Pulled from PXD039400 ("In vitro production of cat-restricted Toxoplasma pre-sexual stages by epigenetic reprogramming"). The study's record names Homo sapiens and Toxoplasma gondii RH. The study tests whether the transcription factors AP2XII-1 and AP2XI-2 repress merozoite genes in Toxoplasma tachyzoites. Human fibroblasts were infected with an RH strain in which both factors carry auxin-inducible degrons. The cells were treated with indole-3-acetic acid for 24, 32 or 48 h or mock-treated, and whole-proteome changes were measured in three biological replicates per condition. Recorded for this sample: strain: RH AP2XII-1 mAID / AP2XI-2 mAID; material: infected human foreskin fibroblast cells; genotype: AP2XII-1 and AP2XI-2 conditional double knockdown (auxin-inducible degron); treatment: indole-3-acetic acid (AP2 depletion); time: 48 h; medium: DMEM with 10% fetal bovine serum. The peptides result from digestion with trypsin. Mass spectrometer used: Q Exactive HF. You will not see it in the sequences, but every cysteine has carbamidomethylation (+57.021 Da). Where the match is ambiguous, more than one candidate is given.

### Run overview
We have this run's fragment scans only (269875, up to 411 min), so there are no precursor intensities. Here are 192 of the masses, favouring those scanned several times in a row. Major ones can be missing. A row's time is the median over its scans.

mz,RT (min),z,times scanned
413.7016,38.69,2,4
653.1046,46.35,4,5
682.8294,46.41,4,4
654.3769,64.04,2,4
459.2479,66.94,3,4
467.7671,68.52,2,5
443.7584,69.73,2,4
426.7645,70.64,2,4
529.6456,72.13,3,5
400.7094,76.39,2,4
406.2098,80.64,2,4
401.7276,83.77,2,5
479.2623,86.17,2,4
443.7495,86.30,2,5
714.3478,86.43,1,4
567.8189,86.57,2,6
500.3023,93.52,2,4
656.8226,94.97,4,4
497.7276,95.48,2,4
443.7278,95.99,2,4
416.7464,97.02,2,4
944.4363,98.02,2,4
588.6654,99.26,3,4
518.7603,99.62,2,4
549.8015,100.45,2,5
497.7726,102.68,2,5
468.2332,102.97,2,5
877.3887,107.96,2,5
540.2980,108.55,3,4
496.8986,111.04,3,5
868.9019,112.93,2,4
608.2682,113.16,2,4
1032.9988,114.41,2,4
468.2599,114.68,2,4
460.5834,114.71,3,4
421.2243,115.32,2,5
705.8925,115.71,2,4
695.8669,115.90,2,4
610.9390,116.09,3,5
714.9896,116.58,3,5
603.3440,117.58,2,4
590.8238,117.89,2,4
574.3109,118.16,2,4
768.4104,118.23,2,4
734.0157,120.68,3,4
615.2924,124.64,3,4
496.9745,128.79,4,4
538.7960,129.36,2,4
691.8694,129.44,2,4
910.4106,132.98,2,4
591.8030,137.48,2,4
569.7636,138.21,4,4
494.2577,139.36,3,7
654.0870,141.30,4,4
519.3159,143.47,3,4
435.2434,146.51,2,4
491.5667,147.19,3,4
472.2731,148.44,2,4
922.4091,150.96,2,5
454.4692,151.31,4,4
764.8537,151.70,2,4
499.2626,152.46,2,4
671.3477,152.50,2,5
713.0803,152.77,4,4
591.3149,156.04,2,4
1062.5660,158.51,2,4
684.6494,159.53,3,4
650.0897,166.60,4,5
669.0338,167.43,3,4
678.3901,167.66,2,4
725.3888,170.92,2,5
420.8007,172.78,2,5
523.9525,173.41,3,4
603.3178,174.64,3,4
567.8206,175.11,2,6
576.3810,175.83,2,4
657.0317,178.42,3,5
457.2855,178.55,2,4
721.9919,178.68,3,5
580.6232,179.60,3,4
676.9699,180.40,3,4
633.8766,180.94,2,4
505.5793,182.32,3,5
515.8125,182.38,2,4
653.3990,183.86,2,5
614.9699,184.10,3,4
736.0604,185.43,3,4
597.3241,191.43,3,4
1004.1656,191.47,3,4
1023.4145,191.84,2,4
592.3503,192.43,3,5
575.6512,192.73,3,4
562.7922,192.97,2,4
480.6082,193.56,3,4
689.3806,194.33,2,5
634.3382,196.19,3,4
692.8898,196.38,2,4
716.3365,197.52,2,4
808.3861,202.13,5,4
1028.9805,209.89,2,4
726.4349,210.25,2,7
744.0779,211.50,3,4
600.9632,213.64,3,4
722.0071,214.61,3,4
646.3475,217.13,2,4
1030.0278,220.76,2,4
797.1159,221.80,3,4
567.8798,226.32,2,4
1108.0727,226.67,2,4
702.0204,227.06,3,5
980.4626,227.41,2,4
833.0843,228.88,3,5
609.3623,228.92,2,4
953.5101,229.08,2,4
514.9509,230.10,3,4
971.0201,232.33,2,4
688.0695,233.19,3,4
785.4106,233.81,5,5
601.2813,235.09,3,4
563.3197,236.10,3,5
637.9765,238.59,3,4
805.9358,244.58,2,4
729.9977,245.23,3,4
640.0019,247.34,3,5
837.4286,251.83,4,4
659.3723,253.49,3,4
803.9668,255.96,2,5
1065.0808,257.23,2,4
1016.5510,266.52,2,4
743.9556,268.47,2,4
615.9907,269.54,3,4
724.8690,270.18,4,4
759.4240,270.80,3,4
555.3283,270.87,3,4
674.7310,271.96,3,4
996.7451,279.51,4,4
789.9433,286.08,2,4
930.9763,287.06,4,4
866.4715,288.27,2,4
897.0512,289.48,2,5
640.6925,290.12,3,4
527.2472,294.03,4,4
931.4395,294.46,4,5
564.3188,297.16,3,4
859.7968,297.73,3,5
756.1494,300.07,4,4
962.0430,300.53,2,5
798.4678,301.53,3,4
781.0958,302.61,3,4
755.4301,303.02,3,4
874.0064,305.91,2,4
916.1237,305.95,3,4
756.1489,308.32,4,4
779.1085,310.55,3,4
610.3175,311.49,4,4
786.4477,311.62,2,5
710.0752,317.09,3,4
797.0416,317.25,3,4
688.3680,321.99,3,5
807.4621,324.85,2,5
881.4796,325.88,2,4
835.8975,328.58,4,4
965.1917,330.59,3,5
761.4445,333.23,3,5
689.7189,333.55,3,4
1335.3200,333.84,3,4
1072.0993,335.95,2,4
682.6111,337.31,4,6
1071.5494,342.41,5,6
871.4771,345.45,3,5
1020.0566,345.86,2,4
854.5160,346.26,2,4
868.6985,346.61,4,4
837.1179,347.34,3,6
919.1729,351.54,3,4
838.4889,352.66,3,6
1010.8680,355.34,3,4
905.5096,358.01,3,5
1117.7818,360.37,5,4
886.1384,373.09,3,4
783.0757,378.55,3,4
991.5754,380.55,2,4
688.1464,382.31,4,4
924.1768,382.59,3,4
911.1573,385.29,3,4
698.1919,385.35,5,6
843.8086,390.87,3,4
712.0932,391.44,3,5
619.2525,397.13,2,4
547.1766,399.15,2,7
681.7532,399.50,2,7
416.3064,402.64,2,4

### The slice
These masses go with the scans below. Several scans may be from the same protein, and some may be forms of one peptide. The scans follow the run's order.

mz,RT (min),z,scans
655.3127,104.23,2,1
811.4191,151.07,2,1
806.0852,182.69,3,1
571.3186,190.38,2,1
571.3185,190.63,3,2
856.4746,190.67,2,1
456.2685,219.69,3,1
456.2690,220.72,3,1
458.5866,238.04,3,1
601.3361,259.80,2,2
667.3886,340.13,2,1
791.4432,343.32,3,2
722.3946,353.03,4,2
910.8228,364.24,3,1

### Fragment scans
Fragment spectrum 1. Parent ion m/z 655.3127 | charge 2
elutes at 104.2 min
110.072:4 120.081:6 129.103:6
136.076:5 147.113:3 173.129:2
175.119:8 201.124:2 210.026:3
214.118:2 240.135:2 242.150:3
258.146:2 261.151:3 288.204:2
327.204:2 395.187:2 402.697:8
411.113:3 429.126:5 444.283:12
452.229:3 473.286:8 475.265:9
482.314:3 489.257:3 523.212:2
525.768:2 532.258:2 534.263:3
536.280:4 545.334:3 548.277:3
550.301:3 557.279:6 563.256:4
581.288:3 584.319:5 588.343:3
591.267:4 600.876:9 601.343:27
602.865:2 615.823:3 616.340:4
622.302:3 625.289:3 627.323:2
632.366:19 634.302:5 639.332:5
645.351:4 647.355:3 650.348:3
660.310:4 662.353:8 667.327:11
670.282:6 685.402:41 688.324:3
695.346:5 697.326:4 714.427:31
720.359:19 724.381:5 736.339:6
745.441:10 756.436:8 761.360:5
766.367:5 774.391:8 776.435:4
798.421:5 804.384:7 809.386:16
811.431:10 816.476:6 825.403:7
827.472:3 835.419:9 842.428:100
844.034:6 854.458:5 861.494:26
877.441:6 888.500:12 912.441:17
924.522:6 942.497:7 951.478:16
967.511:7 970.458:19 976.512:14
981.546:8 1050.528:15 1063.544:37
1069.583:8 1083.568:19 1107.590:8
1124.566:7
Candidate sequences:
1. EDSDFLQNAIR with an M+2 precursor	90%
From: Hsp70-binding protein 1 (TGRH88_078160, A0A7J6K4W3, Toxoplasma gondii)
Peak identities:
y1 175.119
y2 288.204
y4 473.286
y5 601.343
y6 714.427
y7 861.494
y8 976.512
y9 1063.544
y5-NH3 584.319
y10-NH3^2+ 581.288
b4-H2O 429.126
imm F 120.081

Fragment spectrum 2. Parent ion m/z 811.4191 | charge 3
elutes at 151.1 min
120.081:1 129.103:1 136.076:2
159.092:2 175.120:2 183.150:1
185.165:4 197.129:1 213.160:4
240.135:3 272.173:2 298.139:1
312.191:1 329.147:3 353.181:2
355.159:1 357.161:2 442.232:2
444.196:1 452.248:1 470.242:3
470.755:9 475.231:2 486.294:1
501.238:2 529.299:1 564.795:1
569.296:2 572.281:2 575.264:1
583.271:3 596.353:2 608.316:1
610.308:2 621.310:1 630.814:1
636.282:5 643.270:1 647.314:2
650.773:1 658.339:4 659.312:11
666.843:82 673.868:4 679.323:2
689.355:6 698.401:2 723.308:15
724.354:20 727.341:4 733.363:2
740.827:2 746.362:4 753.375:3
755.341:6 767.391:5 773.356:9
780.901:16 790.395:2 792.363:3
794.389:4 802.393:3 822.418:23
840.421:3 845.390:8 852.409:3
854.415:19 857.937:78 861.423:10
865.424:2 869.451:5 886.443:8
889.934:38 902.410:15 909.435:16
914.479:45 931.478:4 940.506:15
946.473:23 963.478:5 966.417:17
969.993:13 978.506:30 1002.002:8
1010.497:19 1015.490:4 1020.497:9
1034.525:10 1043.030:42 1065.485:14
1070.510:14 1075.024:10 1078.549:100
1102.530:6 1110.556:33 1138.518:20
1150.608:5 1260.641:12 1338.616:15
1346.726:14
Candidate sequences:
1. VLAEQLAM[Oxidation]IDGFNQGNSSIRPR	99%
From: Hsp70-binding protein 1 (TGRH88_078160, A0A7J6K4W3, Toxoplasma gondii)
Peak identities:
y1 175.120
y2 272.173
y10^2+ 564.795
y12^2+ 666.843
y13^2+ 724.354
y14^2+ 780.901
y15^2+ 854.415
y16^2+ 889.934
y17^2+ 946.473
y18^2+ 1010.497
y19^2+ 1075.024
y20^2+ 1110.556
b2 213.160
y6-NH3 698.401
y8-NH3 869.451
y12-NH3^2+ 658.339
y15-CH4SO^2+ 822.418
y16-CH4SO^2+ 857.937
y17-CH4SO^2+ 914.479
y18-CH4SO^2+ 978.506
y18-NH3^2+ 1002.002
y19-CH4SO^2+ 1043.030
y20-CH4SO^2+ 1078.549
a2 185.165
int(AEQ) 329.147
int(LAEQ) 442.232
imm F 120.081

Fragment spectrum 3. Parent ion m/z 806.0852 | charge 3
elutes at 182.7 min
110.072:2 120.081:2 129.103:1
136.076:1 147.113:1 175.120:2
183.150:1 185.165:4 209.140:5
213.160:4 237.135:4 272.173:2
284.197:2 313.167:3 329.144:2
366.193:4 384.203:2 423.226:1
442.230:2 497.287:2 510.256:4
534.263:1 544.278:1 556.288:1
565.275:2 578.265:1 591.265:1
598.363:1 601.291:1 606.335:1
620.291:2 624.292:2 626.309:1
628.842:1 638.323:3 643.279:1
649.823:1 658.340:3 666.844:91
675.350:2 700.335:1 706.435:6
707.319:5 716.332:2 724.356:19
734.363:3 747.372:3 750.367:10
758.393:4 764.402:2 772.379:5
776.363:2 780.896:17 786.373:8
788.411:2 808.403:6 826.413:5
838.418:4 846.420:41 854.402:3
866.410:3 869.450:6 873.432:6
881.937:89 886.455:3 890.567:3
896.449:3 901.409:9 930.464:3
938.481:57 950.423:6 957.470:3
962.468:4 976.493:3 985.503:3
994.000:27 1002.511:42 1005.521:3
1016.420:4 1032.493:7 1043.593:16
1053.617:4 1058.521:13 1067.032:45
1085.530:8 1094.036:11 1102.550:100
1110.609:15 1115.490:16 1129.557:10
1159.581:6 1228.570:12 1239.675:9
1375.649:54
Compared with scan 2, this peptide measures about 16.00 Da lighter. Shared peaks include that scan's b2, y1, y2, y12^2+, y13^2+ and y14^2+. Shifted by that mass, divided by the ion's charge: scan 2's y15^2+ to 846.420, y16^2+ to 881.937, y17^2+ to 938.481, y18^2+ to 1002.511, y19^2+ to 1067.032.
Candidate sequences:
1. VLAEQLAMIDGFNQGNSSIRPR	99%
From: Hsp70-binding protein 1 (TGRH88_078160, A0A7J6K4W3, Toxoplasma gondii)
Peak identities:
y1 175.120
y2 272.173
y12^2+ 666.844
y13^2+ 724.356
y14^2+ 780.896
y15^2+ 846.420
y16^2+ 881.937
y17^2+ 938.481
y18^2+ 1002.511
y19^2+ 1067.032
y20^2+ 1102.550
b2 213.160
b3 284.197
y10-NH3^2+ 556.288
y14-NH3^2+ 772.379
y16-NH3^2+ 873.432
y18-NH3^2+ 994.000
y19-NH3^2+ 1058.521
y20-NH3^2+ 1094.036
a2 185.165
int(AEQ) 329.144
int(LAEQ) 442.230
imm F 120.081
Probably co-isolated: HVFIVDDFESFEK (2+), giving y1 147.113, b2 237.135, b3 384.203, y3 423.226, b4 497.287, y4 510.256, y6 786.373, b7 826.413, y8 1016.420, y9 1115.490, y10 1228.570, y11 1375.649

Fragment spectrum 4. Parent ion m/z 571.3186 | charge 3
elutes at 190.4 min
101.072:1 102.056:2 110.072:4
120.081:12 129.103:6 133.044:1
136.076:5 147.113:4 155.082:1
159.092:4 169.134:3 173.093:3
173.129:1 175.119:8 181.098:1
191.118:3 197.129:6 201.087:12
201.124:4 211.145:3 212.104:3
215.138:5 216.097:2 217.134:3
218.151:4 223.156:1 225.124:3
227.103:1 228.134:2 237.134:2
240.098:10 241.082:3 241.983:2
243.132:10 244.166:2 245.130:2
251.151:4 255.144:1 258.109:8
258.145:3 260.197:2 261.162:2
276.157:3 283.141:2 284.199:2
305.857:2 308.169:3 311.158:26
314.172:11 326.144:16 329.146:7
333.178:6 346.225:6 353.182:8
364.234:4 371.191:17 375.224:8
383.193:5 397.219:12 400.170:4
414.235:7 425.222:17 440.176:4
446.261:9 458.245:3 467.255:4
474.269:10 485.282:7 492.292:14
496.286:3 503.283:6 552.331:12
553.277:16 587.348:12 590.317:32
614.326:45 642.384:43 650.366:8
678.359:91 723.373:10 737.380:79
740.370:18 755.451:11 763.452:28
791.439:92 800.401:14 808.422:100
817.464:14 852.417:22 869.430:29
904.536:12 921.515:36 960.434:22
Candidate sequences:
1. HLLQEGLLAFSQVEK	99%
From: Hsp70-binding protein 1 (TGRH88_078160, A0A7J6K4W3, Toxoplasma gondii)
Peak identities:
y1 147.113
y2 276.157
y3 375.224
y4 503.283
y5 590.317
y6 737.380
y7 808.422
y8 921.515
b2 251.151
b3 364.234
b4 492.292
b6 678.359
b7 791.439
b8 904.536
y1-H2O 129.103
y2-H2O 258.145
b3-H2O 346.225
a2 223.156
a6 650.366
a7 763.452
int(SQ) 216.097
int(QV) 228.134
int(QE-H2O) 240.098
int(QE) 258.109
int(GLL) 284.199
int(LQE-H2O) 353.182
int(LQE) 371.191
imm Q 101.072
imm E 102.056
imm H 110.072
imm F 120.081

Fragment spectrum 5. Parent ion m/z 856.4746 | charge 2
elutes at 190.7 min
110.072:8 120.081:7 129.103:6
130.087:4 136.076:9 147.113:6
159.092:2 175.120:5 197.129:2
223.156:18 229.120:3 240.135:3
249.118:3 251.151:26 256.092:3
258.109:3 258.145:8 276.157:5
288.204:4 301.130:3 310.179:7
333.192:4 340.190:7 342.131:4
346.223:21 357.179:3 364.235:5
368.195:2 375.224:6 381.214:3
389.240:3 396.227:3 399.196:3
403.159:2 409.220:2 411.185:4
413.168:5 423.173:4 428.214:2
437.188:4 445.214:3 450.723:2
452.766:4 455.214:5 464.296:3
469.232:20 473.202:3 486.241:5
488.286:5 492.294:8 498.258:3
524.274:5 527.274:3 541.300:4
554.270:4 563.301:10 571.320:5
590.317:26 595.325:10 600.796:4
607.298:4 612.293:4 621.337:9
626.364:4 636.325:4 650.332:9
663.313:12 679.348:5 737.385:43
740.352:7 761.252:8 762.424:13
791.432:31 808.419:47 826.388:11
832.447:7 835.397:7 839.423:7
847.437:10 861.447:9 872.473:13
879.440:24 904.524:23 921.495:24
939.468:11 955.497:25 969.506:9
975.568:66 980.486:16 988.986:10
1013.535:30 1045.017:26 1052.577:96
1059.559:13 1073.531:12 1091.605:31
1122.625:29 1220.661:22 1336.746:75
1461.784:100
The same neutral mass as scan 4, at another charge and at about the same time. The peaks in common include that scan's b8, y1, y2, y3, y5, y6, y7 and y8.
Candidate sequences:
1. HLLQEGLLAFSQVEK	99%
From: Hsp70-binding protein 1 (TGRH88_078160, A0A7J6K4W3, Toxoplasma gondii)
Peak identities:
y1 147.113
y2 276.157
y3 375.224
y5 590.317
y6 737.385
y7 808.419
y8 921.495
y10 1091.605
y11 1220.661
y13 1461.784
b2 251.151
b3 364.235
b4 492.294
b5 621.337
b7 791.432
b7^2+ 396.227
b8 904.524
b8^2+ 452.766
b9 975.568
b9^2+ 488.286
b10 1122.625
y1-H2O 129.103
y1-NH3 130.087
y2-H2O 258.145
b3-H2O 346.223
a2 223.156
a4 464.296
int(VE) 229.120
int(QE) 258.109
int(QVE) 357.179
int(LQEG) 428.214
imm H 110.072
imm F 120.081

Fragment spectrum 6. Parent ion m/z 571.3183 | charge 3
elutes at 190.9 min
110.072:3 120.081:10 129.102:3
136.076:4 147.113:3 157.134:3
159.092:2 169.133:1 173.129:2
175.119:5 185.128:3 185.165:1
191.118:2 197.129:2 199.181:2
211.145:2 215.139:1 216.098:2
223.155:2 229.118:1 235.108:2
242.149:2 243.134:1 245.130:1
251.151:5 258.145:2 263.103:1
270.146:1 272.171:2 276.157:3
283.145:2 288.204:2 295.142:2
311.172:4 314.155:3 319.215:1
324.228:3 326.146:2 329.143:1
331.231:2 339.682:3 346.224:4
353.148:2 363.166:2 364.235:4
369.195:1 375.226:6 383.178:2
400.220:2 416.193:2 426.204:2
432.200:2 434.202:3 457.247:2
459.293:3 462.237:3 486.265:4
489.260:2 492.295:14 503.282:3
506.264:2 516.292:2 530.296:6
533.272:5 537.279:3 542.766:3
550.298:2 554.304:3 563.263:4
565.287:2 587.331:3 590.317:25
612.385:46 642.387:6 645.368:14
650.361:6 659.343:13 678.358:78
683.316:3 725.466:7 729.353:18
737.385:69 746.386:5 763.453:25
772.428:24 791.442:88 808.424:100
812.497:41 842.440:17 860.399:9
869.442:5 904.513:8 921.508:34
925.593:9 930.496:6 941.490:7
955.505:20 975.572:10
The same precursor as scan 4. The peaks in common include scan 4's y1, y2, y3, y4, y5, y6, y7 and y8.
Candidate sequences:
1. HLLQEGLLAFSQVEK	99%
From: Hsp70-binding protein 1 (TGRH88_078160, A0A7J6K4W3, Toxoplasma gondii)
Peak identities:
y1 147.113
y2 276.157
y3 375.226
y4 503.282
y5 590.317
y6 737.385
y6^2+ 369.195
y7 808.424
y8 921.508
b2 251.151
b3 364.235
b4 492.295
b5^2+ 311.172
b6 678.358
b6^2+ 339.682
b7 791.442
b9 975.572
y1-H2O 129.102
y2-H2O 258.145
y4-NH3 486.265
b3-H2O 346.224
a2 223.155
a6 650.361
a7 763.453
int(LA-CO) 157.134
int(LA) 185.128
int(SQ) 216.098
int(VE) 229.118
int(FS) 235.108
int(LQ) 242.149
int(FSQ) 363.166
int(AFSQ) 434.202
int(FSQV) 462.237
imm H 110.072
imm F 120.081

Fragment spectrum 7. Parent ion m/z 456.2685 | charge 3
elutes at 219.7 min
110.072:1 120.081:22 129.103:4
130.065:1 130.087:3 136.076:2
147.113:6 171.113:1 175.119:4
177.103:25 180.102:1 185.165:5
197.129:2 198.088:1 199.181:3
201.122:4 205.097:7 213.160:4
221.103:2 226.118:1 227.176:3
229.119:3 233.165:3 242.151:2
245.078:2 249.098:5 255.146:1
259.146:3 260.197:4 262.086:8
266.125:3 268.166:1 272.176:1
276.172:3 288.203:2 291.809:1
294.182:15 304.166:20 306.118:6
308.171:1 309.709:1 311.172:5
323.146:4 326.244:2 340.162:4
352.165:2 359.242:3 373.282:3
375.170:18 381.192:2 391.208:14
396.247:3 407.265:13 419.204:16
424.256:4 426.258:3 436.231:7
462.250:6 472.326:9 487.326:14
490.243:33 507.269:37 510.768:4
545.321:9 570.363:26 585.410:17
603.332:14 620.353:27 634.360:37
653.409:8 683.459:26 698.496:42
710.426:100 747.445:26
Candidate sequences:
1. QHGLALLM[Oxidation]NLLK	99%
From: Hsp70-binding protein 1 (TGRH88_078160, A0A7J6K4W3, Toxoplasma gondii)
Peak identities:
y1 147.113
y2 260.197
y3 373.282
y4 487.326
y5 634.360
y6 747.445
b2 266.125
b3 323.146
b4 436.231
b5 507.269
b6 620.353
y1-H2O 129.103
y1-NH3 130.087
y5-CH4SO 570.363
b2-NH3 249.098
b3-NH3 306.118
b4-NH3 419.204
b5-NH3 490.243
b6-NH3 603.332
int(GLA) 242.151
int(HGL) 308.171
int(LM[Oxidation]N) 375.170
imm H 110.072

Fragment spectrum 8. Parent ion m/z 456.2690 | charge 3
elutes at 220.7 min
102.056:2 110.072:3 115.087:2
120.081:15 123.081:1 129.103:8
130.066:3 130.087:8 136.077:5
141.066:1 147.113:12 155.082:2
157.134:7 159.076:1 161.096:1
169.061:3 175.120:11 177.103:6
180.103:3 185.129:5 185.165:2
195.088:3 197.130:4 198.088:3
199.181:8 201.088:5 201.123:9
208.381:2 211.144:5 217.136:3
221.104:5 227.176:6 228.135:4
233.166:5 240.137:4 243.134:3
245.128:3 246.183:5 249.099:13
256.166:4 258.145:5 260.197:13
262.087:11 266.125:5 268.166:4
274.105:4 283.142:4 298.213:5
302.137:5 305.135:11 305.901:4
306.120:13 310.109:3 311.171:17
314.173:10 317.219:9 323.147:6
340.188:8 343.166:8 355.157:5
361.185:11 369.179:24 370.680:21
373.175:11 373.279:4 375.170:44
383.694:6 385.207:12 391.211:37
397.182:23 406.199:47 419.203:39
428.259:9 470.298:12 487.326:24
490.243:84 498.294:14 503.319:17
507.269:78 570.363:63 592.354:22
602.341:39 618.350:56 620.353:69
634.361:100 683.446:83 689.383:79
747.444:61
The same precursor as scan 7. The peaks in common include that scan's b5, b6, y1, y2, y3, y4, y5 and y6.
Candidate sequences:
1. QHGLALLM[Oxidation]NLLK	99%
From: Hsp70-binding protein 1 (TGRH88_078160, A0A7J6K4W3, Toxoplasma gondii)
Peak identities:
y1 147.113
y2 260.197
y3 373.279
y4 487.326
y5 634.361
y6 747.444
b2 266.125
b3 323.147
b5 507.269
b6 620.353
y1-H2O 129.103
y1-NH3 130.087
y4-NH3 470.298
y5-CH4SO 570.363
y6-CH4SO 683.446
b2-NH3 249.099
b3-H2O 305.135
b3-NH3 306.120
b4-NH3 419.203
b5-NH3 490.243
b6-H2O 602.341
a6 592.354
int(LA-CO) 157.134
int(LA) 185.129
int(HG) 195.088
int(LL-CO) 199.181
int(LL) 227.176
int(NL) 228.135
int(M[Oxidation]N) 262.087
int(LAL) 298.213
int(LM[Oxidation]N) 375.170
imm H 110.072

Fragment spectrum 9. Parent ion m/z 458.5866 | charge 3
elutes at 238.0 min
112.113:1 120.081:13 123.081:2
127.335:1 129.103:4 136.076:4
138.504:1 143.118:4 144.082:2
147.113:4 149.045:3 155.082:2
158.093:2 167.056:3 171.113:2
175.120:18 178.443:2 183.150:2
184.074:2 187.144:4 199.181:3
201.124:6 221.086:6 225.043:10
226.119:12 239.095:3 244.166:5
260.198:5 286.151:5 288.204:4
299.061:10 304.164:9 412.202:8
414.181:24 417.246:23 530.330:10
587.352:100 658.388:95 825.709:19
Candidate sequences:
1. YDLPGAVAGLLER	99%
From: Hsp70-binding protein 1 (TGRH88_078160, A0A7J6K4W3, Toxoplasma gondii)
Peak identities:
y1 175.120
y2 304.164
y3 417.246
y4 530.330
y5 587.352
y6 658.388
y1-NH3 158.093
y2-H2O 286.151
int(AV-CO) 143.118
int(PG) 155.082
int(AV) 171.113
int(PGA) 226.119
imm Y 136.076

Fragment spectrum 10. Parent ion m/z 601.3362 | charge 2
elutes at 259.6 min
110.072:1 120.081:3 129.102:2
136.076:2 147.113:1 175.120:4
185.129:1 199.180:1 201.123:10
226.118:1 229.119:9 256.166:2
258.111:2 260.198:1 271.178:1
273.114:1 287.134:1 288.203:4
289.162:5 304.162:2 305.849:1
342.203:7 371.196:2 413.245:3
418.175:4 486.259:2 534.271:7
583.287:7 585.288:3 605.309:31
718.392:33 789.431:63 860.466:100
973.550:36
Candidate sequences:
1. DLLAALAVMER	99%
From: Hsp70-binding protein 1 (TGRH88_078160, A0A7J6K4W3, Toxoplasma gondii)
Peak identities:
y1 175.120
y2 304.162
y4 534.271
y5 605.309
y6 718.392
y7 789.431
y8 860.466
y9 973.550
b2 229.119
b3 342.203
y2-NH3 287.134
y3-NH3 418.175
a2 201.123
int(LA) 185.129
int(LAA) 256.166

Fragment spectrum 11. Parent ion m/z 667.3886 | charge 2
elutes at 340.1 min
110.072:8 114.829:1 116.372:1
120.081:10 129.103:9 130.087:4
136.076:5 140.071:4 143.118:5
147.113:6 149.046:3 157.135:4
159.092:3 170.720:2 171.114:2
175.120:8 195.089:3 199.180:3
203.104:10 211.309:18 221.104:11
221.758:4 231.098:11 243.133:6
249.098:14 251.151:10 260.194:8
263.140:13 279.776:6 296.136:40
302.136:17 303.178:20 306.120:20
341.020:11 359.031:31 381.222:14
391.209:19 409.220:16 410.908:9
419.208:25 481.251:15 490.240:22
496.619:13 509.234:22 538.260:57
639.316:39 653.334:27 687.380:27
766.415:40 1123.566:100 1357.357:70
Candidate sequences:
1. [Gln->pyro-Glu]-QHGLALLMNLLK	99%
From: Hsp70-binding protein 1 (TGRH88_078160, A0A7J6K4W3, Toxoplasma gondii)
Peak identities:
y1 147.113
y2 260.194
b2 249.098
b3 306.120
b4 419.208
b5 490.240
b9^2+ 481.251
y1-H2O 129.103
y1-NH3 130.087
a2 221.104
a4 391.209
imm H 110.072

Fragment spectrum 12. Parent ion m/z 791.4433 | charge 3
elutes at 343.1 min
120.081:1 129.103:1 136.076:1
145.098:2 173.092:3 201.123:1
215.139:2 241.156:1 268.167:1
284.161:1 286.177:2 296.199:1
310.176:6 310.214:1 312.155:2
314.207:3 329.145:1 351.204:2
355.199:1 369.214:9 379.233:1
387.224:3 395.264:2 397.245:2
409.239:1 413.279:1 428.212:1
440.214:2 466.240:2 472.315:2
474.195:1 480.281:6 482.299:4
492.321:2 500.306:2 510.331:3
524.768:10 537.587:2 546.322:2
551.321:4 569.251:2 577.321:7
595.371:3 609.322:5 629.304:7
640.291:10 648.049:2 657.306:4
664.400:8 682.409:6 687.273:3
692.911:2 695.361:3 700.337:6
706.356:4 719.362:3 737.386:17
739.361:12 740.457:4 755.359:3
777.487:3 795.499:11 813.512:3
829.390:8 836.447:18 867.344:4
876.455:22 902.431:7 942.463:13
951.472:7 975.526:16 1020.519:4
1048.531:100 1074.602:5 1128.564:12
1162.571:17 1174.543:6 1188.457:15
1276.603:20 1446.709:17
Candidate sequences:
1. TALTILSLIVANNPDVQEAVYK	99%
From: Hsp70-binding protein 1 (TGRH88_078160, A0A7J6K4W3, Toxoplasma gondii)
Peak identities:
y2 310.176
y3 409.239
y4 480.281
y5 609.322
y6 737.386
y7 836.447
y8 951.472
y9 1048.531
y9^2+ 524.768
y10 1162.571
y11 1276.603
y13 1446.709
b2 173.092
b3 286.177
b4 387.224
b5 500.306
b8 813.512
y1-H2O 129.103
y6-H2O 719.362
b3-H2O 268.167
b4-H2O 369.214
b5-H2O 482.299
b6-H2O 595.371
b7-H2O 682.409
b8-H2O 795.499
a2 145.098
a5 472.315
int(LS) 201.123
int(LT) 215.139
int(PDV) 312.155
int(ILS) 314.207
int(QEA) 329.145
int(VQEA) 428.212
int(PDVQ) 440.214
int(PDVQE) 569.251
int(PDVQEA) 640.291
imm Y 136.076

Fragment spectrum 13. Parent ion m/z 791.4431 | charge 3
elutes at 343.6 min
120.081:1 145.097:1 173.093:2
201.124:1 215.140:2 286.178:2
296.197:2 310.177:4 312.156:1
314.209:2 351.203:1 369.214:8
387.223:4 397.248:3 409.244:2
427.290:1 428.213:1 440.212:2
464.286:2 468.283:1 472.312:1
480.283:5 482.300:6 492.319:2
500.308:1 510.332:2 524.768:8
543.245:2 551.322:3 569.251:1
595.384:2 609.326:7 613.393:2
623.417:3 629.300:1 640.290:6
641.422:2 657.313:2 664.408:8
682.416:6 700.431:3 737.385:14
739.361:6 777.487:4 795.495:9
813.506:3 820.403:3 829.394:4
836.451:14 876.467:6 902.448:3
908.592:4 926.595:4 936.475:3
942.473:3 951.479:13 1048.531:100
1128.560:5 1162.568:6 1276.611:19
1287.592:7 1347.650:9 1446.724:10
Same precursor as scan 12. Recurring here: that scan's y6, y7, y8, y9, y9^2+, y10, y11 and y13.
Candidate sequences:
1. TALTILSLIVANNPDVQEAVYK	99%
From: Hsp70-binding protein 1 (TGRH88_078160, A0A7J6K4W3, Toxoplasma gondii)
Peak identities:
y2 310.177
y3 409.244
y4 480.283
y5 609.326
y6 737.385
y7 836.451
y8 951.479
y9 1048.531
y9^2+ 524.768
y10 1162.568
y11 1276.611
y12 1347.650
y13 1446.724
b2 173.093
b3 286.178
b4 387.223
b5 500.308
b6 613.393
b7 700.431
b8 813.506
b9 926.595
b4-H2O 369.214
b5-H2O 482.300
b6-H2O 595.384
b7-H2O 682.416
b8-H2O 795.495
b9-H2O 908.592
a2 145.097
a5 472.312
int(LS) 201.124
int(LT) 215.140
int(ILS-H2O) 296.197
int(PDV) 312.156
int(ILS) 314.209
int(ILSL) 427.290
int(VQEA) 428.213
int(PDVQ) 440.212
int(PDVQEA) 640.290

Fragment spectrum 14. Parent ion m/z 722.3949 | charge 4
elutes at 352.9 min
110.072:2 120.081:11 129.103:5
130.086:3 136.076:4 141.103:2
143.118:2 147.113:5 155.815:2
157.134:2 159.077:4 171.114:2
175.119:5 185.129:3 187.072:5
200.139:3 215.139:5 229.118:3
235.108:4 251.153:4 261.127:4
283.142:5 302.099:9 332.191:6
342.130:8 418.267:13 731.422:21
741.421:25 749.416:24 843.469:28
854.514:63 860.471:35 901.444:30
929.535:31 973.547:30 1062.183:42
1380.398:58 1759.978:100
Candidate sequences:
1. RKVEDLLPEDFSTQAALLEEALSIAK	90%
From: Hsp70-binding protein 1 (TGRH88_078160, A0A7J6K4W3, Toxoplasma gondii)
Peak identities:
y1 147.113
y4 418.267
y7 731.422
y8 860.471
y9 973.547
b6 741.421
b7 854.514
y1-H2O 129.103
y1-NH3 130.086
y2-H2O 200.139
int(PED) 342.130
imm F 120.081

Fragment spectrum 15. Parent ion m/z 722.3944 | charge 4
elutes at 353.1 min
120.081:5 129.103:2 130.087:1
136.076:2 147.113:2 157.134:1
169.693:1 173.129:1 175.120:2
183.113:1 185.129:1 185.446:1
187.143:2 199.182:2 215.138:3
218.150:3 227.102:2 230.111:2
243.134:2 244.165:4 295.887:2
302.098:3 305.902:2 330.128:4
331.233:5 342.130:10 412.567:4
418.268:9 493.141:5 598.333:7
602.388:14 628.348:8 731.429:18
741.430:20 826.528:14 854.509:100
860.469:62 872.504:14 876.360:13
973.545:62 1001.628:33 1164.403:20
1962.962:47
Same precursor as scan 14 and at about the same time. The peaks in common include scan 14's b6, b7, y1, y4, y7, y8 and y9.
Candidate sequences:
1. RKVEDLLPEDFSTQAALLEEALSIAK	90%
From: Hsp70-binding protein 1 (TGRH88_078160, A0A7J6K4W3, Toxoplasma gondii)
Peak identities:
y1 147.113
y2 218.150
y3 331.233
y4 418.268
y6 602.388
y7 731.429
y8 860.469
y9 973.545
b5 628.348
b6 741.430
b7 854.509
y1-H2O 129.103
y1-NH3 130.087
int(AL-CO) 157.134
int(AL) 185.129
int(LE-CO) 215.138
int(PE) 227.102
int(LE) 243.134
int(EEA) 330.128
int(PED) 342.130
imm F 120.081

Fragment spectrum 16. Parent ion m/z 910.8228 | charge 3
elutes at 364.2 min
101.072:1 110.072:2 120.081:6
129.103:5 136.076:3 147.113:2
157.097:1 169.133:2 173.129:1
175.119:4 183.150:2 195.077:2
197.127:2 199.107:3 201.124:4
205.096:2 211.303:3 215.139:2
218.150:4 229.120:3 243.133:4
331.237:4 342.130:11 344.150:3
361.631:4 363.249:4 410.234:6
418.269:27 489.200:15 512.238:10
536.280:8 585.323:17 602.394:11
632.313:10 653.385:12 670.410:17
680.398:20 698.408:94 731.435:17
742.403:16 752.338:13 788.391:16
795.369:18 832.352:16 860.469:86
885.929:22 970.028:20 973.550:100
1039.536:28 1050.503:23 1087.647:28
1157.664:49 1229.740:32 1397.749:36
Relative to scan 15, this peptide measures about 156.10 Da lighter. Recurring here: scan 15's y1, y2, y3, y4, y6, y7, y8 and y9. Moved by the same mass: scan 15's b6 to 585.323 (b5 here), b7 to 698.408 (b6 here).
Candidate sequences:
1. KVEDLLPEDFSTQAALLEEALSIAK	99%
From: Hsp70-binding protein 1 (TGRH88_078160, A0A7J6K4W3, Toxoplasma gondii)
Peak identities:
y1 147.113
y2 218.150
y3 331.237
y4 418.269
y6 602.394
y7 731.435
y8 860.469
y9 973.550
y11 1157.664
b5 585.323
b6 698.408
b9 1039.536
y1-H2O 129.103
y2-NH3 201.124
b6-H2O 680.398
a6 670.410
int(LE-CO) 215.139
int(VE) 229.120
int(LE) 243.133
int(PED) 342.130
int(PEDF) 489.200
imm Q 101.072
imm F 120.081

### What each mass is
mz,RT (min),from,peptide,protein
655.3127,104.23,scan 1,EDSDFLQNAIR with an M+2 precursor,Hsp70-binding protein 1 (A0A7J6K4W3)
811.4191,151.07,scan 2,VLAEQLAM[Oxidation]IDGFNQGNSSIRPR,Hsp70-binding protein 1 (A0A7J6K4W3)
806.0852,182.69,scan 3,VLAEQLAMIDGFNQGNSSIRPR,Hsp70-binding protein 1 (A0A7J6K4W3)
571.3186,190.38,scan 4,HLLQEGLLAFSQVEK,Hsp70-binding protein 1 (A0A7J6K4W3)
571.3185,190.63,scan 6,HLLQEGLLAFSQVEK,Hsp70-binding protein 1 (A0A7J6K4W3)
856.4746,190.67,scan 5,HLLQEGLLAFSQVEK,Hsp70-binding protein 1 (A0A7J6K4W3)
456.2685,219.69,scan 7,QHGLALLM[Oxidation]NLLK,Hsp70-binding protein 1 (A0A7J6K4W3)
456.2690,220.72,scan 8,QHGLALLM[Oxidation]NLLK,Hsp70-binding protein 1 (A0A7J6K4W3)
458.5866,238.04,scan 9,YDLPGAVAGLLER,Hsp70-binding protein 1 (A0A7J6K4W3)
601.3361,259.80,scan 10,DLLAALAVMER,Hsp70-binding protein 1 (A0A7J6K4W3)
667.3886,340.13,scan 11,[Gln->pyro-Glu]-QHGLALLMNLLK,Hsp70-binding protein 1 (A0A7J6K4W3)
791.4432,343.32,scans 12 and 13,TALTILSLIVANNPDVQEAVYK,Hsp70-binding protein 1 (A0A7J6K4W3)
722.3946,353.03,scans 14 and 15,RKVEDLLPEDFSTQAALLEEALSIAK,Hsp70-binding protein 1 (A0A7J6K4W3)
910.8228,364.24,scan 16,KVEDLLPEDFSTQAALLEEALSIAK,Hsp70-binding protein 1 (A0A7J6K4W3)

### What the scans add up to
- Scans 1, 2, 3, 4, 5, 6, 7, 8, 9, 10, 11, 12, 13, 14, 15 and 16: 9 peptides of Hsp70-binding protein 1 (TGRH88_078160, A0A7J6K4W3, Toxoplasma gondii). These scans cover residues 30-40, 52-84, 141-174, 234-261 and 318-343 of its 373 residues.